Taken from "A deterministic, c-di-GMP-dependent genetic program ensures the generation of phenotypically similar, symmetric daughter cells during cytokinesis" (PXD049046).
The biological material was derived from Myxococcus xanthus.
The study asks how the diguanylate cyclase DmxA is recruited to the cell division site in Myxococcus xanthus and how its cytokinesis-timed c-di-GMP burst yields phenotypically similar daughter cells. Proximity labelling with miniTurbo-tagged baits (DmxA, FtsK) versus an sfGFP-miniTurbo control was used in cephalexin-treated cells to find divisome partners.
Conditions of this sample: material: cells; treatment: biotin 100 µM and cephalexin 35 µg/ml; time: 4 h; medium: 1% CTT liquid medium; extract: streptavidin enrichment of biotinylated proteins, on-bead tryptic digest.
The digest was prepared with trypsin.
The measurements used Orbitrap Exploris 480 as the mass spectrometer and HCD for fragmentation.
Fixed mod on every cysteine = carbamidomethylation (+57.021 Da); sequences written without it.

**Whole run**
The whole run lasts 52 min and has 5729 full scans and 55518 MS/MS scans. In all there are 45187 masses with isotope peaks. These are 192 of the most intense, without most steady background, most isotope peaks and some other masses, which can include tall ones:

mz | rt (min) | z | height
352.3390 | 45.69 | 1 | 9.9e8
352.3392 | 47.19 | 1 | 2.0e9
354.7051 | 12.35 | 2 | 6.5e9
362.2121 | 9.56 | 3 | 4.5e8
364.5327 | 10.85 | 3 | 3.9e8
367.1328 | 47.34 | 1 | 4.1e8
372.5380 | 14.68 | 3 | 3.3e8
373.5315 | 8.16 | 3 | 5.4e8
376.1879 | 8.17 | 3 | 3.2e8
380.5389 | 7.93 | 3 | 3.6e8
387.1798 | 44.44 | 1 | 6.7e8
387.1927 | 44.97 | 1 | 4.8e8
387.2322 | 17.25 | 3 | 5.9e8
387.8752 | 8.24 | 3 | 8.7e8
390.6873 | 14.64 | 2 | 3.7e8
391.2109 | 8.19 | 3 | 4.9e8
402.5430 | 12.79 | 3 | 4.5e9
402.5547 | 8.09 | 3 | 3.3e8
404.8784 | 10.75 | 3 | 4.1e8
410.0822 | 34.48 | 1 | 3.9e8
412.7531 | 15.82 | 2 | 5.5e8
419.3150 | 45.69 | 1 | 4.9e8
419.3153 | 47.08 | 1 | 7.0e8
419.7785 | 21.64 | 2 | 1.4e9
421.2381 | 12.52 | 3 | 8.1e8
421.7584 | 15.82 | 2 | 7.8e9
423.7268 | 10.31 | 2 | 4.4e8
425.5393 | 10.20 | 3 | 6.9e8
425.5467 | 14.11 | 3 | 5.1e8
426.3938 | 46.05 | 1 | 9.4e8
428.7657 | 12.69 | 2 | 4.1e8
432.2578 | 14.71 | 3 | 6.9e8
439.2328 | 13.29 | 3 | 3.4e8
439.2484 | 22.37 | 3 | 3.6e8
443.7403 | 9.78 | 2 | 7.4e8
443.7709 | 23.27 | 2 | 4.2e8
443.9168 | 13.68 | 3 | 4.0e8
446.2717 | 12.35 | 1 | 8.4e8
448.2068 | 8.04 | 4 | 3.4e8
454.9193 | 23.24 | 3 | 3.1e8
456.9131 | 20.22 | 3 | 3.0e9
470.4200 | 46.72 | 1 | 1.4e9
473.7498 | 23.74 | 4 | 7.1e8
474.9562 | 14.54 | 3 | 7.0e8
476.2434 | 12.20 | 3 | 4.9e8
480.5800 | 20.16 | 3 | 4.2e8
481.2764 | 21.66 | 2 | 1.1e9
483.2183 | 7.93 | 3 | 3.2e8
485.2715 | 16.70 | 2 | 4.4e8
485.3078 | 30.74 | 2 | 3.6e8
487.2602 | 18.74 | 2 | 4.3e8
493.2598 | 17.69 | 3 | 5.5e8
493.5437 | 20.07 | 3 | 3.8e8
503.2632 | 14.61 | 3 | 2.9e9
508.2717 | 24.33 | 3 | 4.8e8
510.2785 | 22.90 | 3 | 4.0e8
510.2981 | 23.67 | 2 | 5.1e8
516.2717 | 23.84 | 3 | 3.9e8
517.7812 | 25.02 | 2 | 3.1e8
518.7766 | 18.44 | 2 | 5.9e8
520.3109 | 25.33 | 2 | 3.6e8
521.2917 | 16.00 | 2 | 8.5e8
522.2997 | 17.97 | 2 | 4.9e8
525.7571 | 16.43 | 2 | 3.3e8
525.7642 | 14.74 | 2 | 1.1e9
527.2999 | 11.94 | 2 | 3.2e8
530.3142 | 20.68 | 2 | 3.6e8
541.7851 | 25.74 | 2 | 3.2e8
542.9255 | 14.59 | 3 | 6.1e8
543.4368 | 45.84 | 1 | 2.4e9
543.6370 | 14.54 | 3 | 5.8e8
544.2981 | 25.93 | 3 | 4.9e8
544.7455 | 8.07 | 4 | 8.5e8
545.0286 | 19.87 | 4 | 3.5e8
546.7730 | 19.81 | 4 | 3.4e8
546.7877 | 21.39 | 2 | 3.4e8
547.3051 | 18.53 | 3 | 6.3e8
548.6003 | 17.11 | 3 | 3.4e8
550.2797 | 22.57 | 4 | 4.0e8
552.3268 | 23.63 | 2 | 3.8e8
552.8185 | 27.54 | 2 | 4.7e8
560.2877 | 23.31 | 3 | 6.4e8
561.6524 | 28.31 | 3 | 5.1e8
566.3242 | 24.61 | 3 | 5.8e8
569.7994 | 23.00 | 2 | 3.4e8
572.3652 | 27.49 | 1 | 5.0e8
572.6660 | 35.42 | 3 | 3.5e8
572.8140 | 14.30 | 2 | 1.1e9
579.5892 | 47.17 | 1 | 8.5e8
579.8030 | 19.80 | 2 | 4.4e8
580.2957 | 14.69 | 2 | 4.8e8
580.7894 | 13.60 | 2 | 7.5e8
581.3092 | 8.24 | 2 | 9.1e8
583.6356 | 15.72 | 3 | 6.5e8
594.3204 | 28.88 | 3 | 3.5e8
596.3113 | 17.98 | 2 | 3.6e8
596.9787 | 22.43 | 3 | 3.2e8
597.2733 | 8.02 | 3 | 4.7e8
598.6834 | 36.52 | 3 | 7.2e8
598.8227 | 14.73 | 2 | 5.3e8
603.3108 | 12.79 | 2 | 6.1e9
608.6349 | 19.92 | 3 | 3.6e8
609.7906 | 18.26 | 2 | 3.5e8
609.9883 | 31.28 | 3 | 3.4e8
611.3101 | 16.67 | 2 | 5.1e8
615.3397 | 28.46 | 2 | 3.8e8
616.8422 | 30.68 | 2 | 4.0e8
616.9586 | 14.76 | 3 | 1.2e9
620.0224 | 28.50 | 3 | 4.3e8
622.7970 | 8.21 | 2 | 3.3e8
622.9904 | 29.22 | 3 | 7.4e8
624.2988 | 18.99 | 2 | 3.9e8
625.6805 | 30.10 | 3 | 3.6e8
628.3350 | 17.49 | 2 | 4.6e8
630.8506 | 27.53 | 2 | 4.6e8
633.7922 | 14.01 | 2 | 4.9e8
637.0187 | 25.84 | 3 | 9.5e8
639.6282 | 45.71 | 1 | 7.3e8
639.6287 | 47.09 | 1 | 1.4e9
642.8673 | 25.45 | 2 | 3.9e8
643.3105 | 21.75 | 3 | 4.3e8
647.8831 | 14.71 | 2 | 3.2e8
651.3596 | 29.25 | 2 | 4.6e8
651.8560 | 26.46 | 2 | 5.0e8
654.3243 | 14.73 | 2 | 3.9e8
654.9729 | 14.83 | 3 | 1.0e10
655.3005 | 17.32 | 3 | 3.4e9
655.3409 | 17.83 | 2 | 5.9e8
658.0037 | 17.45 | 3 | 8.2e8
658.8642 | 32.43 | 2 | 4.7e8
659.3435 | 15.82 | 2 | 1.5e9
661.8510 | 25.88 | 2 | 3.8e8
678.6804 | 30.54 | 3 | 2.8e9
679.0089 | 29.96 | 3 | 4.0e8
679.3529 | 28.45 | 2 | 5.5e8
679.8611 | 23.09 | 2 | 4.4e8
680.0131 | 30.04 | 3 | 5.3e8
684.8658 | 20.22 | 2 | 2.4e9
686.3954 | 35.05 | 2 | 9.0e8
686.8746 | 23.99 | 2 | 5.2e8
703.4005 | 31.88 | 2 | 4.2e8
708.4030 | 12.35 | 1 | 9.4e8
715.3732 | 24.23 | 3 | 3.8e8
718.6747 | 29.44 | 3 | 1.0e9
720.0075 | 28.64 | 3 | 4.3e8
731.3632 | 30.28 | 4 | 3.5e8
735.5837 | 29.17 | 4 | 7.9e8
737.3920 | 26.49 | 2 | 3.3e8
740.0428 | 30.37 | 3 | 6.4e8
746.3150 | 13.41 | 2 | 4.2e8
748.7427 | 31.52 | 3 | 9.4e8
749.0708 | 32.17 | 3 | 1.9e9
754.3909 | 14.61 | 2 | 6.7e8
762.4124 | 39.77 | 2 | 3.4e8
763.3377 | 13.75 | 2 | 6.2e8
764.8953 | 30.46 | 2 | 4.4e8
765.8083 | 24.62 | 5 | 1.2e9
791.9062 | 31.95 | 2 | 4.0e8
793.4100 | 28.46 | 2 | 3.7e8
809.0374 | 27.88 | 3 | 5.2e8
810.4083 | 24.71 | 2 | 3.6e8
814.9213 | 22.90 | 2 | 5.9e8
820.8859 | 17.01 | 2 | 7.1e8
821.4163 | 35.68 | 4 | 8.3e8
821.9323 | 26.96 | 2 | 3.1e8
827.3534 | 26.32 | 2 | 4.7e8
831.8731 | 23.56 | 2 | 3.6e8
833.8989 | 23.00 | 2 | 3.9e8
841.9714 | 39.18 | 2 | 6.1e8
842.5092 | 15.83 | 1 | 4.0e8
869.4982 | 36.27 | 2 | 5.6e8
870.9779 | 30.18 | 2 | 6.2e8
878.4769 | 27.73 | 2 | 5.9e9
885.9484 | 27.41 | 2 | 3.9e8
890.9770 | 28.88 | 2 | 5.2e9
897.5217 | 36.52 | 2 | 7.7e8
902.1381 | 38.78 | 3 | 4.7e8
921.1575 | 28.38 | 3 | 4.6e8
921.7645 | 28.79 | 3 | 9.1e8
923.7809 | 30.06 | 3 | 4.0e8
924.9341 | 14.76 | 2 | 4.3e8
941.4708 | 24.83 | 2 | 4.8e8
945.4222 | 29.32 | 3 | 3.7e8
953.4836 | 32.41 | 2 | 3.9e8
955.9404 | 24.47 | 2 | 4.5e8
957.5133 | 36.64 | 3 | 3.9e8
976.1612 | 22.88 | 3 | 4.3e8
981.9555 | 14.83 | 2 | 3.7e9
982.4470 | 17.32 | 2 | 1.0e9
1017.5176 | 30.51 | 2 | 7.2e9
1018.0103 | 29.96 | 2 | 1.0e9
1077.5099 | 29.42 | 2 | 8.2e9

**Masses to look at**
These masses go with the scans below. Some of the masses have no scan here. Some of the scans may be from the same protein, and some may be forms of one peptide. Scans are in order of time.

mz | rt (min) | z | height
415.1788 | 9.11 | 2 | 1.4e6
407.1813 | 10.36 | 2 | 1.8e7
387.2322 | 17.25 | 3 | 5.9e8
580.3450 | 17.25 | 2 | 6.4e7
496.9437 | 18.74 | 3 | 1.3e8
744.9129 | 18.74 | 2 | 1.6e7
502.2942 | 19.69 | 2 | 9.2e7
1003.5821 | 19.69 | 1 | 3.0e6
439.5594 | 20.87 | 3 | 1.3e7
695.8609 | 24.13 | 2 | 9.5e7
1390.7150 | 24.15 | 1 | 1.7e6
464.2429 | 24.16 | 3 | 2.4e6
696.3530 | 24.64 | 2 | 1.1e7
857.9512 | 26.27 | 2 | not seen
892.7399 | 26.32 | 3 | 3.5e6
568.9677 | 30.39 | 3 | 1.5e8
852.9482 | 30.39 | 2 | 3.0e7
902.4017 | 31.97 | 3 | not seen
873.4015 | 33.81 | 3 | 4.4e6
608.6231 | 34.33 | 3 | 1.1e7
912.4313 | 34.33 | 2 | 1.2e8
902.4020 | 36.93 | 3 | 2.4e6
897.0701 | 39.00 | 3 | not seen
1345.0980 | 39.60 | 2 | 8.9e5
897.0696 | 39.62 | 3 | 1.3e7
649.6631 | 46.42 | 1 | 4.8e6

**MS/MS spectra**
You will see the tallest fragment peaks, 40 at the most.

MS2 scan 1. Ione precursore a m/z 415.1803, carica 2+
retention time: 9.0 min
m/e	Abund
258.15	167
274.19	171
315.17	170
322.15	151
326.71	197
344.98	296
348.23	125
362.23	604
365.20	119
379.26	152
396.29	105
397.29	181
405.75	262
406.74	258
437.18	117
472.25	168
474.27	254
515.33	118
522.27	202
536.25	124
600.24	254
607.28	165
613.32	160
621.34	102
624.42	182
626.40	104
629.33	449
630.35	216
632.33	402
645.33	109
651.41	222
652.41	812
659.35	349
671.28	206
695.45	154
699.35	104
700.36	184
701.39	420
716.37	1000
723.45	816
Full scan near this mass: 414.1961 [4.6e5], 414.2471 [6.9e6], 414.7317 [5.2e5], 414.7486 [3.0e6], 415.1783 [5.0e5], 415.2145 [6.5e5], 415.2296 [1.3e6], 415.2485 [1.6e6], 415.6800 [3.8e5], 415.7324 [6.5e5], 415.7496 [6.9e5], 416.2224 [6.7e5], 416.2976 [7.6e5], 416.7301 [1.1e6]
Best candidate: ASAYDM[+15.9949]R (0.90)
Peaks accounted for:
y2	322.15
y3	437.18
y4	600.24
y5	671.28
y4-CH4SO	536.25
y5-CH4SO	607.28

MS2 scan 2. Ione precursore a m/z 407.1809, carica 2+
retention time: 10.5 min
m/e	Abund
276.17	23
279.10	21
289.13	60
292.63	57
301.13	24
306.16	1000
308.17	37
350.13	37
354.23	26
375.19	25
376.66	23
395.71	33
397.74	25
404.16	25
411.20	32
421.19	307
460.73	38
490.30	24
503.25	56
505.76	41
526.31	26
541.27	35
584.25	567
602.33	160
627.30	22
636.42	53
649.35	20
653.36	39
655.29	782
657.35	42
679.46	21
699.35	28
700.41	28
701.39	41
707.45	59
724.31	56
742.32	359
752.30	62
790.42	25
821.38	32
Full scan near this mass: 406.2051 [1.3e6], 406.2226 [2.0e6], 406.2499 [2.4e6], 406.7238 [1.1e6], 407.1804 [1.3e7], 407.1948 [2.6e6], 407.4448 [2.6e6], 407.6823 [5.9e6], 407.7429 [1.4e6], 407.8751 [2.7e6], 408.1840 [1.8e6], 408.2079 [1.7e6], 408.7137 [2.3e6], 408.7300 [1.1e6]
Against scan 1, the neutral mass is about 16.00 Da lighter. Shifted by that mass: scan 1's y2 to 306.16, y3 to 421.19, y4 to 584.25, y5 to 655.29.
Best candidate: ASAYDMR (0.99)
Peaks accounted for:
y2	306.16
y3	421.19
y4	584.25
y4++	292.63
y5	655.29
y6	742.32
y2-NH3	289.13
y3-NH3	404.16
y6-H2O	724.31
internal YD	279.10
internal AYD	350.13

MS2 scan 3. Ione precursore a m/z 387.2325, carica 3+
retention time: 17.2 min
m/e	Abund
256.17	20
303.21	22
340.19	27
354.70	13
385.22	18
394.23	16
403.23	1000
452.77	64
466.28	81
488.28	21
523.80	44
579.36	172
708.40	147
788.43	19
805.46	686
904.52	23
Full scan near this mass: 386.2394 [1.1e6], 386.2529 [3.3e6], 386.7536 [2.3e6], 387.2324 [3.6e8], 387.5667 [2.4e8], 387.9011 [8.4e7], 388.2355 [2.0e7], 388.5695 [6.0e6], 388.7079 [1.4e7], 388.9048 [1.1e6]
Best candidate: IAAVPEIYKR (0.99)
Peaks accounted for:
y2	303.21
y3	466.28
y4	579.36
y5	708.40
y5++	354.70
y6	805.46
y6++	403.23
y7	904.52
y7++	452.77
y8++	488.28
y9++	523.80
b3	256.17
y6-NH3	788.43
y6-H2O++	394.23
internal PEI	340.19

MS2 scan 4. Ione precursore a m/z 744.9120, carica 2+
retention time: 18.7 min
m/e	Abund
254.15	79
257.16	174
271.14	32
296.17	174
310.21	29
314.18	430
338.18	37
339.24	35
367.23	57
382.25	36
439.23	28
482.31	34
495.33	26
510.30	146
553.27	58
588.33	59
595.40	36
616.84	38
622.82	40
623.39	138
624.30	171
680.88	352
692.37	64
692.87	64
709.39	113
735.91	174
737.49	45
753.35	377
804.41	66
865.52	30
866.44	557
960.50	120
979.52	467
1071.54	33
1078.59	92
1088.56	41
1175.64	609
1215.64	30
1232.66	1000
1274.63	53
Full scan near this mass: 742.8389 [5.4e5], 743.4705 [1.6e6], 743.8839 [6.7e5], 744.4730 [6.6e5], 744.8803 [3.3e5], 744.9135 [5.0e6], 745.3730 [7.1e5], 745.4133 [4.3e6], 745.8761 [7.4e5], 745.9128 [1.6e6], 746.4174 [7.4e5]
Best candidate: AGKGPVLLEANTYR (0.99)
Peaks accounted for:
y2	338.18
y3	439.23
y4	553.27
y6	753.35
y7	866.44
y8	979.52
y9	1078.59
y10	1175.64
y10++	588.33
y11	1232.66
y11++	616.84
y12++	680.88
y13++	709.39
b3	257.16
b4	314.18
b6	510.30
b7	623.39
b9	865.52
y11-NH3	1215.64
b4-H2O	296.17
a6	482.31
a7	595.40
parent-H2O++	735.91
internal GPV	254.15
internal PVL	310.21
internal GPVL	367.23
internal KGPV	382.25
Apparently also in the isolation window: SQWQGVTEANLEK (2+, m/z 745.37): y7 804.41, y9 960.50, y10 1088.56, y11 1274.63

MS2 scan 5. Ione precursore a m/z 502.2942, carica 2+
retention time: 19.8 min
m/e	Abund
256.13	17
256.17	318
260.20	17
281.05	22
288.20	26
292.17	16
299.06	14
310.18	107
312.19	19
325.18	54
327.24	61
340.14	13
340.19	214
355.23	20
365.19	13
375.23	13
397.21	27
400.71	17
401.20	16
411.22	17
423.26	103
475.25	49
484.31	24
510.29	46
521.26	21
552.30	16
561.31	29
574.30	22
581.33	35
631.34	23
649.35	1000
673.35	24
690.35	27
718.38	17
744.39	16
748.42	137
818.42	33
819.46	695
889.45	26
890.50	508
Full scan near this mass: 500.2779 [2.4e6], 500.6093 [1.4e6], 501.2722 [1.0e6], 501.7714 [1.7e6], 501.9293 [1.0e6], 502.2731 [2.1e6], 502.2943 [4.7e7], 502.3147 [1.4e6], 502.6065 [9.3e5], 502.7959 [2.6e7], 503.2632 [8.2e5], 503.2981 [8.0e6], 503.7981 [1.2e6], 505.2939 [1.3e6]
Relative to scan 3, this peptide measures about 156.10 Da lighter. Shared peaks include that scan's b3. Shifted by that mass, divided by the ion's charge: that scan's y3 to 310.18 (y2 here), y4 to 423.26 (y3 here), y5 to 552.30 (y4 here), y6 to 649.35 (y5 here), y6++ to 325.18 (y5++ here).
Best candidate: IAAVPEIYK (0.99)
Peaks accounted for:
y2	310.18
y3	423.26
y4	552.30
y5	649.35
y5++	325.18
y6	748.42
y7	819.46
y8	890.50
b3	256.17
b4	355.23
b6	581.33
y2-H2O	292.17
y5-H2O	631.34
a4	327.24
internal PEI	340.19
internal AVPE	397.21

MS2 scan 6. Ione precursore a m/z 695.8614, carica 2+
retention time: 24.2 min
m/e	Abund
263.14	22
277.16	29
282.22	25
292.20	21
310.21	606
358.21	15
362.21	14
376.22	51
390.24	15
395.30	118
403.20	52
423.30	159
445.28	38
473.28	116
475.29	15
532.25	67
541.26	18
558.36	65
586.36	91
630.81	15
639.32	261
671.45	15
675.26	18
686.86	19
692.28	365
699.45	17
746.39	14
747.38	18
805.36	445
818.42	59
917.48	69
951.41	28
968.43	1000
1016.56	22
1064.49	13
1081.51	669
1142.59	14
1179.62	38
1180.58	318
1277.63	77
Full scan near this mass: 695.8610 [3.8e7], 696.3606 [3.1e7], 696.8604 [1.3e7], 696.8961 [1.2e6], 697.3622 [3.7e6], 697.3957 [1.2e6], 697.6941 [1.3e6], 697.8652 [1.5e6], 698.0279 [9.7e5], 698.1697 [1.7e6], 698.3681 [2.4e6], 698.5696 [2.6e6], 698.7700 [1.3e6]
Best candidate: LPVIYICENNR (0.99)
Peaks accounted for:
y3	403.20
y4	532.25
y5	692.28
y6	805.36
y7	968.43
y8	1081.51
y8++	541.26
y9	1180.58
y10	1277.63
y10++	639.32
b3	310.21
b4	423.30
b5	586.36
b6	699.45
y5-NH3	675.26
y7-NH3	951.41
y8-NH3	1064.49
y10-NH3++	630.81
b3-H2O	292.20
a3	282.22
a4	395.30
a5	558.36
a6	671.45
parent-H2O++	686.86
internal IY	277.16
internal VIY	376.22
internal IYI	390.24
internal PVIY	473.28
internal PVIYIC	746.39

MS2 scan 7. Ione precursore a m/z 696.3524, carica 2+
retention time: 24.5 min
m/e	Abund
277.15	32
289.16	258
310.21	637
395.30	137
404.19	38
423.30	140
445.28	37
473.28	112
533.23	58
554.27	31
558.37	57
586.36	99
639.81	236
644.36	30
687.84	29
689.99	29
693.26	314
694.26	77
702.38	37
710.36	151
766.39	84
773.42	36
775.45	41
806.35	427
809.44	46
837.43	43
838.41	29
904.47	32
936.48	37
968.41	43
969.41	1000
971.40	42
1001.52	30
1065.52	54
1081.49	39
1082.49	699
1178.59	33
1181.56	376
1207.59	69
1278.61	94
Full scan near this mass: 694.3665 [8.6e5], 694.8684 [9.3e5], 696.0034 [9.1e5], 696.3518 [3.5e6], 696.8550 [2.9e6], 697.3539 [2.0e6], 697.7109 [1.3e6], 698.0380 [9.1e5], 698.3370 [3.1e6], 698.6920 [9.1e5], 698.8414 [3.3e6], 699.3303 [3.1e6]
Against scan 6, the neutral mass is about 0.98 Da heavier. The peaks in common include that scan's b3, b4 and b5. Shifted by that mass: that scan's y3 to 404.19, y4 to 533.23, y5 to 693.26, y6 to 806.35, y7 to 969.41.
Best candidate: LPVIYICEN[+0.9840]NR (0.95)
Peaks accounted for:
y2	289.16
y3	404.19
y4	533.23
y5	693.26
y6	806.35
y7	969.41
y8	1082.49
y9	1181.56
y10	1278.61
y10++	639.81
b3	310.21
b4	423.30
b5	586.36
a4	395.30
a5	558.37
parent-NH3++	687.84
internal PVIY	473.28

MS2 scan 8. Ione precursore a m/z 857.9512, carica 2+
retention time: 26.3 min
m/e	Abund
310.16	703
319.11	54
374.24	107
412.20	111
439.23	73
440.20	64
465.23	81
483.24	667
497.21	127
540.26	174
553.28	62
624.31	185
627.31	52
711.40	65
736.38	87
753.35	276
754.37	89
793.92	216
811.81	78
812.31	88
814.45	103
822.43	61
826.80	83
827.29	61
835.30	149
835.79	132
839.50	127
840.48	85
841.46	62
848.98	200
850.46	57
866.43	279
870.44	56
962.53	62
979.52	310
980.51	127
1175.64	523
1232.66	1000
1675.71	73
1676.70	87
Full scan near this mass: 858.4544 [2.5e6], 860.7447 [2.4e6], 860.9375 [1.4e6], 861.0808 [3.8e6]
Relative to scan 4, this peptide measures about 226.08 Da heavier. Recurring here: that scan's y3, y4, y6, y7, y8, y10 and y11. Moved by the same mass, divided by the ion's charge: scan 4's b3 to 483.24, b4 to 540.26, b6 to 736.38, y12++ to 793.92, y13++ to 822.43.
Best candidate: AGK[+226.0776]GPVLLEANTYR (0.90)
Peaks accounted for:
y3	439.23
y4	553.28
y5	624.31
y6	753.35
y7	866.43
y8	979.52
y10	1175.64
y11	1232.66
y12++	793.92
y13++	822.43
b3	483.24
b4	540.26
b6	736.38
b8	962.53
b3-H2O	465.23
internal GK[+226.0776]	412.20

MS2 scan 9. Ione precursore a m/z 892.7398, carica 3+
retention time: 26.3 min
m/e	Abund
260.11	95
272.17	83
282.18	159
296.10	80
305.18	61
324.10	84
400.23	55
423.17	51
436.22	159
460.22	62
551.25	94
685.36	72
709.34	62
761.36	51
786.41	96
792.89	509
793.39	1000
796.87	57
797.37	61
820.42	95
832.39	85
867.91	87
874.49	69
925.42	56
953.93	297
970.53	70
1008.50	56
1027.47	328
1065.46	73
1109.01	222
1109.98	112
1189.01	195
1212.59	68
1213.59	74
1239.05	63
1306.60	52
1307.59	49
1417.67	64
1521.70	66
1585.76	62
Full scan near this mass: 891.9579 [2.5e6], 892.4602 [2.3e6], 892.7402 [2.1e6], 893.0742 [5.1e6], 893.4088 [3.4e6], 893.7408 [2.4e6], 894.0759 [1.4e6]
Best candidate: VTVCYFGDAAASQGALHETFN[+0.9840]MASK (0.99)
Peaks accounted for:
y3	305.18
y4	436.22
y5	551.25
y9	1065.46
y12	1306.60
y14	1521.70
y14++	761.36
y15++	796.87
y16++	832.39
y17++	867.91
y18++	925.42
y19++	953.93
y20++	1027.47
y21++	1109.01
y22++	1189.01
b4	460.22
b3-H2O	282.18
internal VC	260.11
internal CY-CO	296.10
internal CY	324.10
internal VCY	423.17
y15++ isotope	797.37

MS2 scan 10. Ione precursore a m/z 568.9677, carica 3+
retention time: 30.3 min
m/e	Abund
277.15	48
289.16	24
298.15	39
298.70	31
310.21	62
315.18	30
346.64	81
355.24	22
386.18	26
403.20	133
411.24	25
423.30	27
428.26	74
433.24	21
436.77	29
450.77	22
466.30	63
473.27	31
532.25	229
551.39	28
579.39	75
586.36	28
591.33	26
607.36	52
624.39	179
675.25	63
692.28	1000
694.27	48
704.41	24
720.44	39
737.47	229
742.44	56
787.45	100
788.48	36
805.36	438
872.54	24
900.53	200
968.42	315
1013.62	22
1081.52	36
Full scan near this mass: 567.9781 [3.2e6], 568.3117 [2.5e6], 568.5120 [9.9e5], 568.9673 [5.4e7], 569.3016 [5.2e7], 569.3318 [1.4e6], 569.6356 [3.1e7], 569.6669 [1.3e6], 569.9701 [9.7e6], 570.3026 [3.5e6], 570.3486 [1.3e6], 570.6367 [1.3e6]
Relative to scan 6, the neutral mass is about 314.17 Da heavier. Recurring here: that scan's y3, y4, y5, y6 and y7. Moved by the same mass: that scan's b3 to 624.39 (b5 here), b4 to 737.47 (b6 here), b5 to 900.53 (b7 here), b6 to 1013.62 (b8 here).
Best candidate: WKLPVIYICENNR (0.99)
Peaks accounted for:
y2	289.16
y3	403.20
y4	532.25
y5	692.28
y5++	346.64
y6	805.36
y7	968.42
b2	315.18
b3	428.26
b5	624.39
b6	737.47
b7	900.53
b7++	450.77
b8	1013.62
y3-NH3	386.18
y5-NH3	675.25
b2-NH3	298.15
b3-NH3	411.24
b5-NH3	607.36
b6-NH3	720.44
a7	872.54
internal IY	277.15
internal LPV	310.21
internal LPVI	423.30
internal PVIY	473.27
internal PVIYI	586.36

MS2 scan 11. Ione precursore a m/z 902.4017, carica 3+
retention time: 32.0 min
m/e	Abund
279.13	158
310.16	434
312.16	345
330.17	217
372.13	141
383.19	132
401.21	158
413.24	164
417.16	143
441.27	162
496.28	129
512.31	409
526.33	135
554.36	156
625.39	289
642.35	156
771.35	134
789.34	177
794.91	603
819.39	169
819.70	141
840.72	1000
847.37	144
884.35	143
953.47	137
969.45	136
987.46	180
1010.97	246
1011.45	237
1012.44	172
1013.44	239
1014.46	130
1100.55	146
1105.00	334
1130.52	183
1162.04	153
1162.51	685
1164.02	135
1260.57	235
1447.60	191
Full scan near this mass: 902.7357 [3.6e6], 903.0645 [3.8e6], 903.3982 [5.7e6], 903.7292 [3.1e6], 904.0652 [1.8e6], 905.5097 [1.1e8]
Best candidate: GEPVDGM[+15.9949]DVLAMYEAVKDAAEYCR (0.30) or GEPVDGMDVLAM[+15.9949]YEAVKDAAEYCR (0.30) or something else (0.40)
Peaks accounted for (best match):
y7	884.35
y8	1012.44
b4	383.19
b10-H2O	1011.45

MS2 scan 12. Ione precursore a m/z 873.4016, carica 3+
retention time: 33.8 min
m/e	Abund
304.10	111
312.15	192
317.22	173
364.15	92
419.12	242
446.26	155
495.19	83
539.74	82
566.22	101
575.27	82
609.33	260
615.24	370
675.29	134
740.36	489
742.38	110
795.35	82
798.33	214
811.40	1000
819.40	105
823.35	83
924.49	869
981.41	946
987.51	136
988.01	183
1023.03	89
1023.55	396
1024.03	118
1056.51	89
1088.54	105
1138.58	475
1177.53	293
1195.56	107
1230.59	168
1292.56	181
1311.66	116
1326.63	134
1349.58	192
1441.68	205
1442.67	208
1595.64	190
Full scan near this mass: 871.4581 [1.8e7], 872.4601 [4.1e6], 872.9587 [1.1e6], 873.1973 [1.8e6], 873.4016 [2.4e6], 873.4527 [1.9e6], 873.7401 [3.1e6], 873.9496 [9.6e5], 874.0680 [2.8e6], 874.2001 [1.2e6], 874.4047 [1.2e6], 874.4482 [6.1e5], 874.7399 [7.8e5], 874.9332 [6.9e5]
Best candidate: ASAYDMRGEPVDGMDVLAMYEAVK (0.99)
Peaks accounted for:
y3	317.22
y4	446.26
y5	609.33
y6	740.36
y7	811.40
y8	924.49
y9	1023.55
y10	1138.58
y12	1326.63
y13	1441.68
y15++	819.40
b7	795.35
b9	981.41
b10++	539.74
b11	1177.53
b12	1292.56
b13	1349.58
b13++	675.29
b15	1595.64
b15++	798.33
internal DGM	304.10
internal PVD	312.15
internal YEA	364.15
internal DGMD	419.12
internal AMYE	495.19
internal PVDGMD	615.24
y13 isotope	1442.67

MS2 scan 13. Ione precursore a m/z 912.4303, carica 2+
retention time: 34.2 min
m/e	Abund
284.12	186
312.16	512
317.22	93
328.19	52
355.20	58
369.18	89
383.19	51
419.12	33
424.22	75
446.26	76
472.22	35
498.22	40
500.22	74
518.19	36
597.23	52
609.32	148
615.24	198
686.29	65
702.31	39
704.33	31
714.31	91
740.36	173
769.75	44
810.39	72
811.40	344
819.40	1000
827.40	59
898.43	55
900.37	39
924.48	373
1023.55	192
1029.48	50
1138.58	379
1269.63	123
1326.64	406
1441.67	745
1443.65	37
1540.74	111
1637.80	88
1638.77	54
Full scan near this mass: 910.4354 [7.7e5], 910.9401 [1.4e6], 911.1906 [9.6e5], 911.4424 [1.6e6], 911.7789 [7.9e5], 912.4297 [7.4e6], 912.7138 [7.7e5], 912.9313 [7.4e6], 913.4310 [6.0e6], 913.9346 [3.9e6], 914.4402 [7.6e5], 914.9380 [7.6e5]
Relative to scan 12, this peptide measures about 794.34 Da lighter. Shared peaks include that scan's y6, y7, y8, y9, y10, y12, y13 and y15++. Shifted by that mass: scan 12's b11 to 383.19 (b4 here), b12 to 498.22 (b5 here).
Best candidate: GEPVDGMDVLAMYEAVK (0.99)
Peaks accounted for:
y3	317.22
y4	446.26
y5	609.32
y6	740.36
y7	811.40
y8	924.48
y9	1023.55
y10	1138.58
y11	1269.63
y12	1326.64
y13	1441.67
y14	1540.74
y15	1637.80
y15++	819.40
b3	284.12
b4	383.19
b5	498.22
b7	686.29
b9	900.37
y15-H2O++	810.39
a4	355.20
internal PVD	312.16
internal DVL	328.19
internal PVDG	369.18
internal DGMD	419.12
internal PVDGM	500.22
internal PVDGMD	615.24

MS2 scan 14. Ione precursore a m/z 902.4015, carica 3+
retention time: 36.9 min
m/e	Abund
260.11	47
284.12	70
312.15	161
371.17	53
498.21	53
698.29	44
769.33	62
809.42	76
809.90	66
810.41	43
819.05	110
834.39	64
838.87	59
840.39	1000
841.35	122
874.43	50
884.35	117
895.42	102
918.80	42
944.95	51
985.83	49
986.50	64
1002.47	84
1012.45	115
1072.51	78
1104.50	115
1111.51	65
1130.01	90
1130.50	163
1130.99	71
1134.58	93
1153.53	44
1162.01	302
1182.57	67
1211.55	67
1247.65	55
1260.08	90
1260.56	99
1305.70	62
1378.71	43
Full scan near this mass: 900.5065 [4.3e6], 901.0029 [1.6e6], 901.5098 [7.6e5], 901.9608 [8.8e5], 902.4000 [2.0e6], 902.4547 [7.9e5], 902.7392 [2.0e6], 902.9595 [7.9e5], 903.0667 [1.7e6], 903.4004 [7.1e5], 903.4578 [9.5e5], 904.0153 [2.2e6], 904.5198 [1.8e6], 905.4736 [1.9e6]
Compared with scan 13, this peptide measures about 881.34 Da heavier. The peaks in common include that scan's b3 and b5. Moved by the same mass, divided by the ion's charge: scan 13's y15++ to 1260.08 (y22++ here).
Best candidate: GEPVDGM[+15.9949]DVLAMYEAVKDAAEYCR (0.99)
Peaks accounted for:
y5	698.29
y6	769.33
y7	884.35
y8	1012.45
y9	1111.51
y10	1182.57
y14++	838.87
y15++	895.42
y16++	944.95
y17++	1002.47
y20++	1162.01
y21++	1211.55
y22++	1260.08
y22+++	840.39
b3	284.12
b5	498.21
b21++	1104.50
y20-CH4SO++	1130.01
internal PVD	312.15
y20-CH4SO++ isotope	1130.50

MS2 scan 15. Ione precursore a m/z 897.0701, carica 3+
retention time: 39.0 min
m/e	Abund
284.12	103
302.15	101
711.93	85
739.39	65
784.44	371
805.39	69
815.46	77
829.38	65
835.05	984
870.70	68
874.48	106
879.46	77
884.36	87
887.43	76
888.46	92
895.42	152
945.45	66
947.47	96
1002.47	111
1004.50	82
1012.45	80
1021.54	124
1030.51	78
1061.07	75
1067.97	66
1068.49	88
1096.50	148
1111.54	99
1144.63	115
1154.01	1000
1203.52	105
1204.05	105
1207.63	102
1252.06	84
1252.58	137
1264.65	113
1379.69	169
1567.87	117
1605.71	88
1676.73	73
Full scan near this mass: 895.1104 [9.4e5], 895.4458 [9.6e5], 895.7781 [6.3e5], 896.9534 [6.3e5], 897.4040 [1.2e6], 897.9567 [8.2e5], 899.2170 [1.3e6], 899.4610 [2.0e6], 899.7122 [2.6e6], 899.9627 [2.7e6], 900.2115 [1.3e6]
Compared with scan 14, this peptide measures about 15.99 Da lighter. The peaks in common include that scan's b3, y7, y8, y15++ and y17++. Moved by the same mass, divided by the ion's charge: that scan's b21++ to 1096.50, y20++ to 1154.01, y22+++ to 835.05.
Best candidate: GEPVDGMDVLAMYEAVKDAAEYCR (0.99)
Peaks accounted for:
y7	884.36
y8	1012.45
y9	1111.54
y13	1605.71
y14	1676.73
y15++	895.42
y17++	1002.47
y18++	1067.97
y20++	1154.01
y21++	1203.52
y22++	1252.06
y22+++	835.05
b3	284.12
b21++	1096.50

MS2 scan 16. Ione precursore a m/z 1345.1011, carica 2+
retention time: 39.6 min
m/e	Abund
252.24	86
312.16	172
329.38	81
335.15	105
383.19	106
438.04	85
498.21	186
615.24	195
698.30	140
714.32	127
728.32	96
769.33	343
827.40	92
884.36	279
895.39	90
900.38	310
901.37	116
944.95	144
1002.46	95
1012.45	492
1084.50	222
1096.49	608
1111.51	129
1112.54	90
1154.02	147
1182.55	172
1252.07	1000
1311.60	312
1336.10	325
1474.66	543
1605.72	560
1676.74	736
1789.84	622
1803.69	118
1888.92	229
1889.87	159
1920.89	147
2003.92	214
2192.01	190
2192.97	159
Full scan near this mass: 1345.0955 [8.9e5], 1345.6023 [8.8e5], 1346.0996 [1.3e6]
The same neutral mass as scan 15, at another charge. Recurring here: that scan's b21++, y7, y8, y13, y14, y17++, y20++ and y22++.
Best candidate: GEPVDGMDVLAMYEAVKDAAEYCR (0.99)
Peaks accounted for:
y2	335.15
y5	698.30
y6	769.33
y7	884.36
y8	1012.45
y9	1111.51
y10	1182.55
y11	1311.60
y12	1474.66
y13	1605.72
y14	1676.74
y15	1789.84
y16	1888.92
y16++	944.95
y17	2003.92
y17++	1002.46
y20++	1154.02
y22++	1252.07
b4	383.19
b5	498.21
b9	900.38
b11	1084.50
b18	1920.89
b21	2192.01
b21++	1096.49
parent-H2O++	1336.10
internal PVD	312.16
internal PVDGMD	615.24

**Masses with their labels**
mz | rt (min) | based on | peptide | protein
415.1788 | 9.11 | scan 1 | ASAYDM[+15.9949]R | pdhA
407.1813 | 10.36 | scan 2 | ASAYDMR | pdhA
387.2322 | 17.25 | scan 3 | IAAVPEIYKR | pdhA
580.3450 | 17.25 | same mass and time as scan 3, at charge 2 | IAAVPEIYKR | pdhA
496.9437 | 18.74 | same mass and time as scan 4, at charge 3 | AGKGPVLLEANTYR | pdhA
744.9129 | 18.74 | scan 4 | AGKGPVLLEANTYR | pdhA
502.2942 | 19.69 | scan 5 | IAAVPEIYK | pdhA
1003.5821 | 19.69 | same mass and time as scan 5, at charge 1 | IAAVPEIYK | pdhA
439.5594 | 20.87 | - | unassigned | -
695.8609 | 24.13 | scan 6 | LPVIYICENNR | pdhA
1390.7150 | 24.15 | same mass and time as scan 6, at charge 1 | LPVIYICENNR | pdhA
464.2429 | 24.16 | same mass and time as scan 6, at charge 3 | LPVIYICENNR | pdhA
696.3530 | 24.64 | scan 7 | LPVIYICEN[+0.9840]NR | pdhA
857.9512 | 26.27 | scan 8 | AGK[+226.0776]GPVLLEANTYR | pdhA
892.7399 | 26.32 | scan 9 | VTVCYFGDAAASQGALHETFN[+0.9840]MASK | pdhA
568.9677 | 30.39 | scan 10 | WKLPVIYICENNR | pdhA
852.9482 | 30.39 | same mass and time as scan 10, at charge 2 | WKLPVIYICENNR | pdhA
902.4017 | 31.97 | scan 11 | GEPVDGM[+15.9949]DVLAMYEAVKDAAEYCR (only a guess) | pdhA, if the peptide is right
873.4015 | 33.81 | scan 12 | ASAYDMRGEPVDGMDVLAMYEAVK | pdhA
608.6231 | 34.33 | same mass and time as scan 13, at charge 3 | GEPVDGMDVLAMYEAVK | pdhA
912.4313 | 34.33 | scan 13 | GEPVDGMDVLAMYEAVK | pdhA
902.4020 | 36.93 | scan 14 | GEPVDGM[+15.9949]DVLAMYEAVKDAAEYCR | pdhA
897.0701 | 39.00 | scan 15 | GEPVDGMDVLAMYEAVKDAAEYCR | pdhA
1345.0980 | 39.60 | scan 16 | GEPVDGMDVLAMYEAVKDAAEYCR | pdhA
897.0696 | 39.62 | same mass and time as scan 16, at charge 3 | GEPVDGMDVLAMYEAVKDAAEYCR | pdhA
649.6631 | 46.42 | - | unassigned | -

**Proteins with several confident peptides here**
- Scans 1, 2, 3, 4, 5, 6, 7, 8, 9, 10, 12, 13, 14, 15 and 16: 10 peptides of Pyruvate dehydrogenase E1 component subunit alpha (pdhA, Q1D8Y8). These scans cover residues 156-193 and 203-257 of its 389 residues. Scan 11 may belong here too.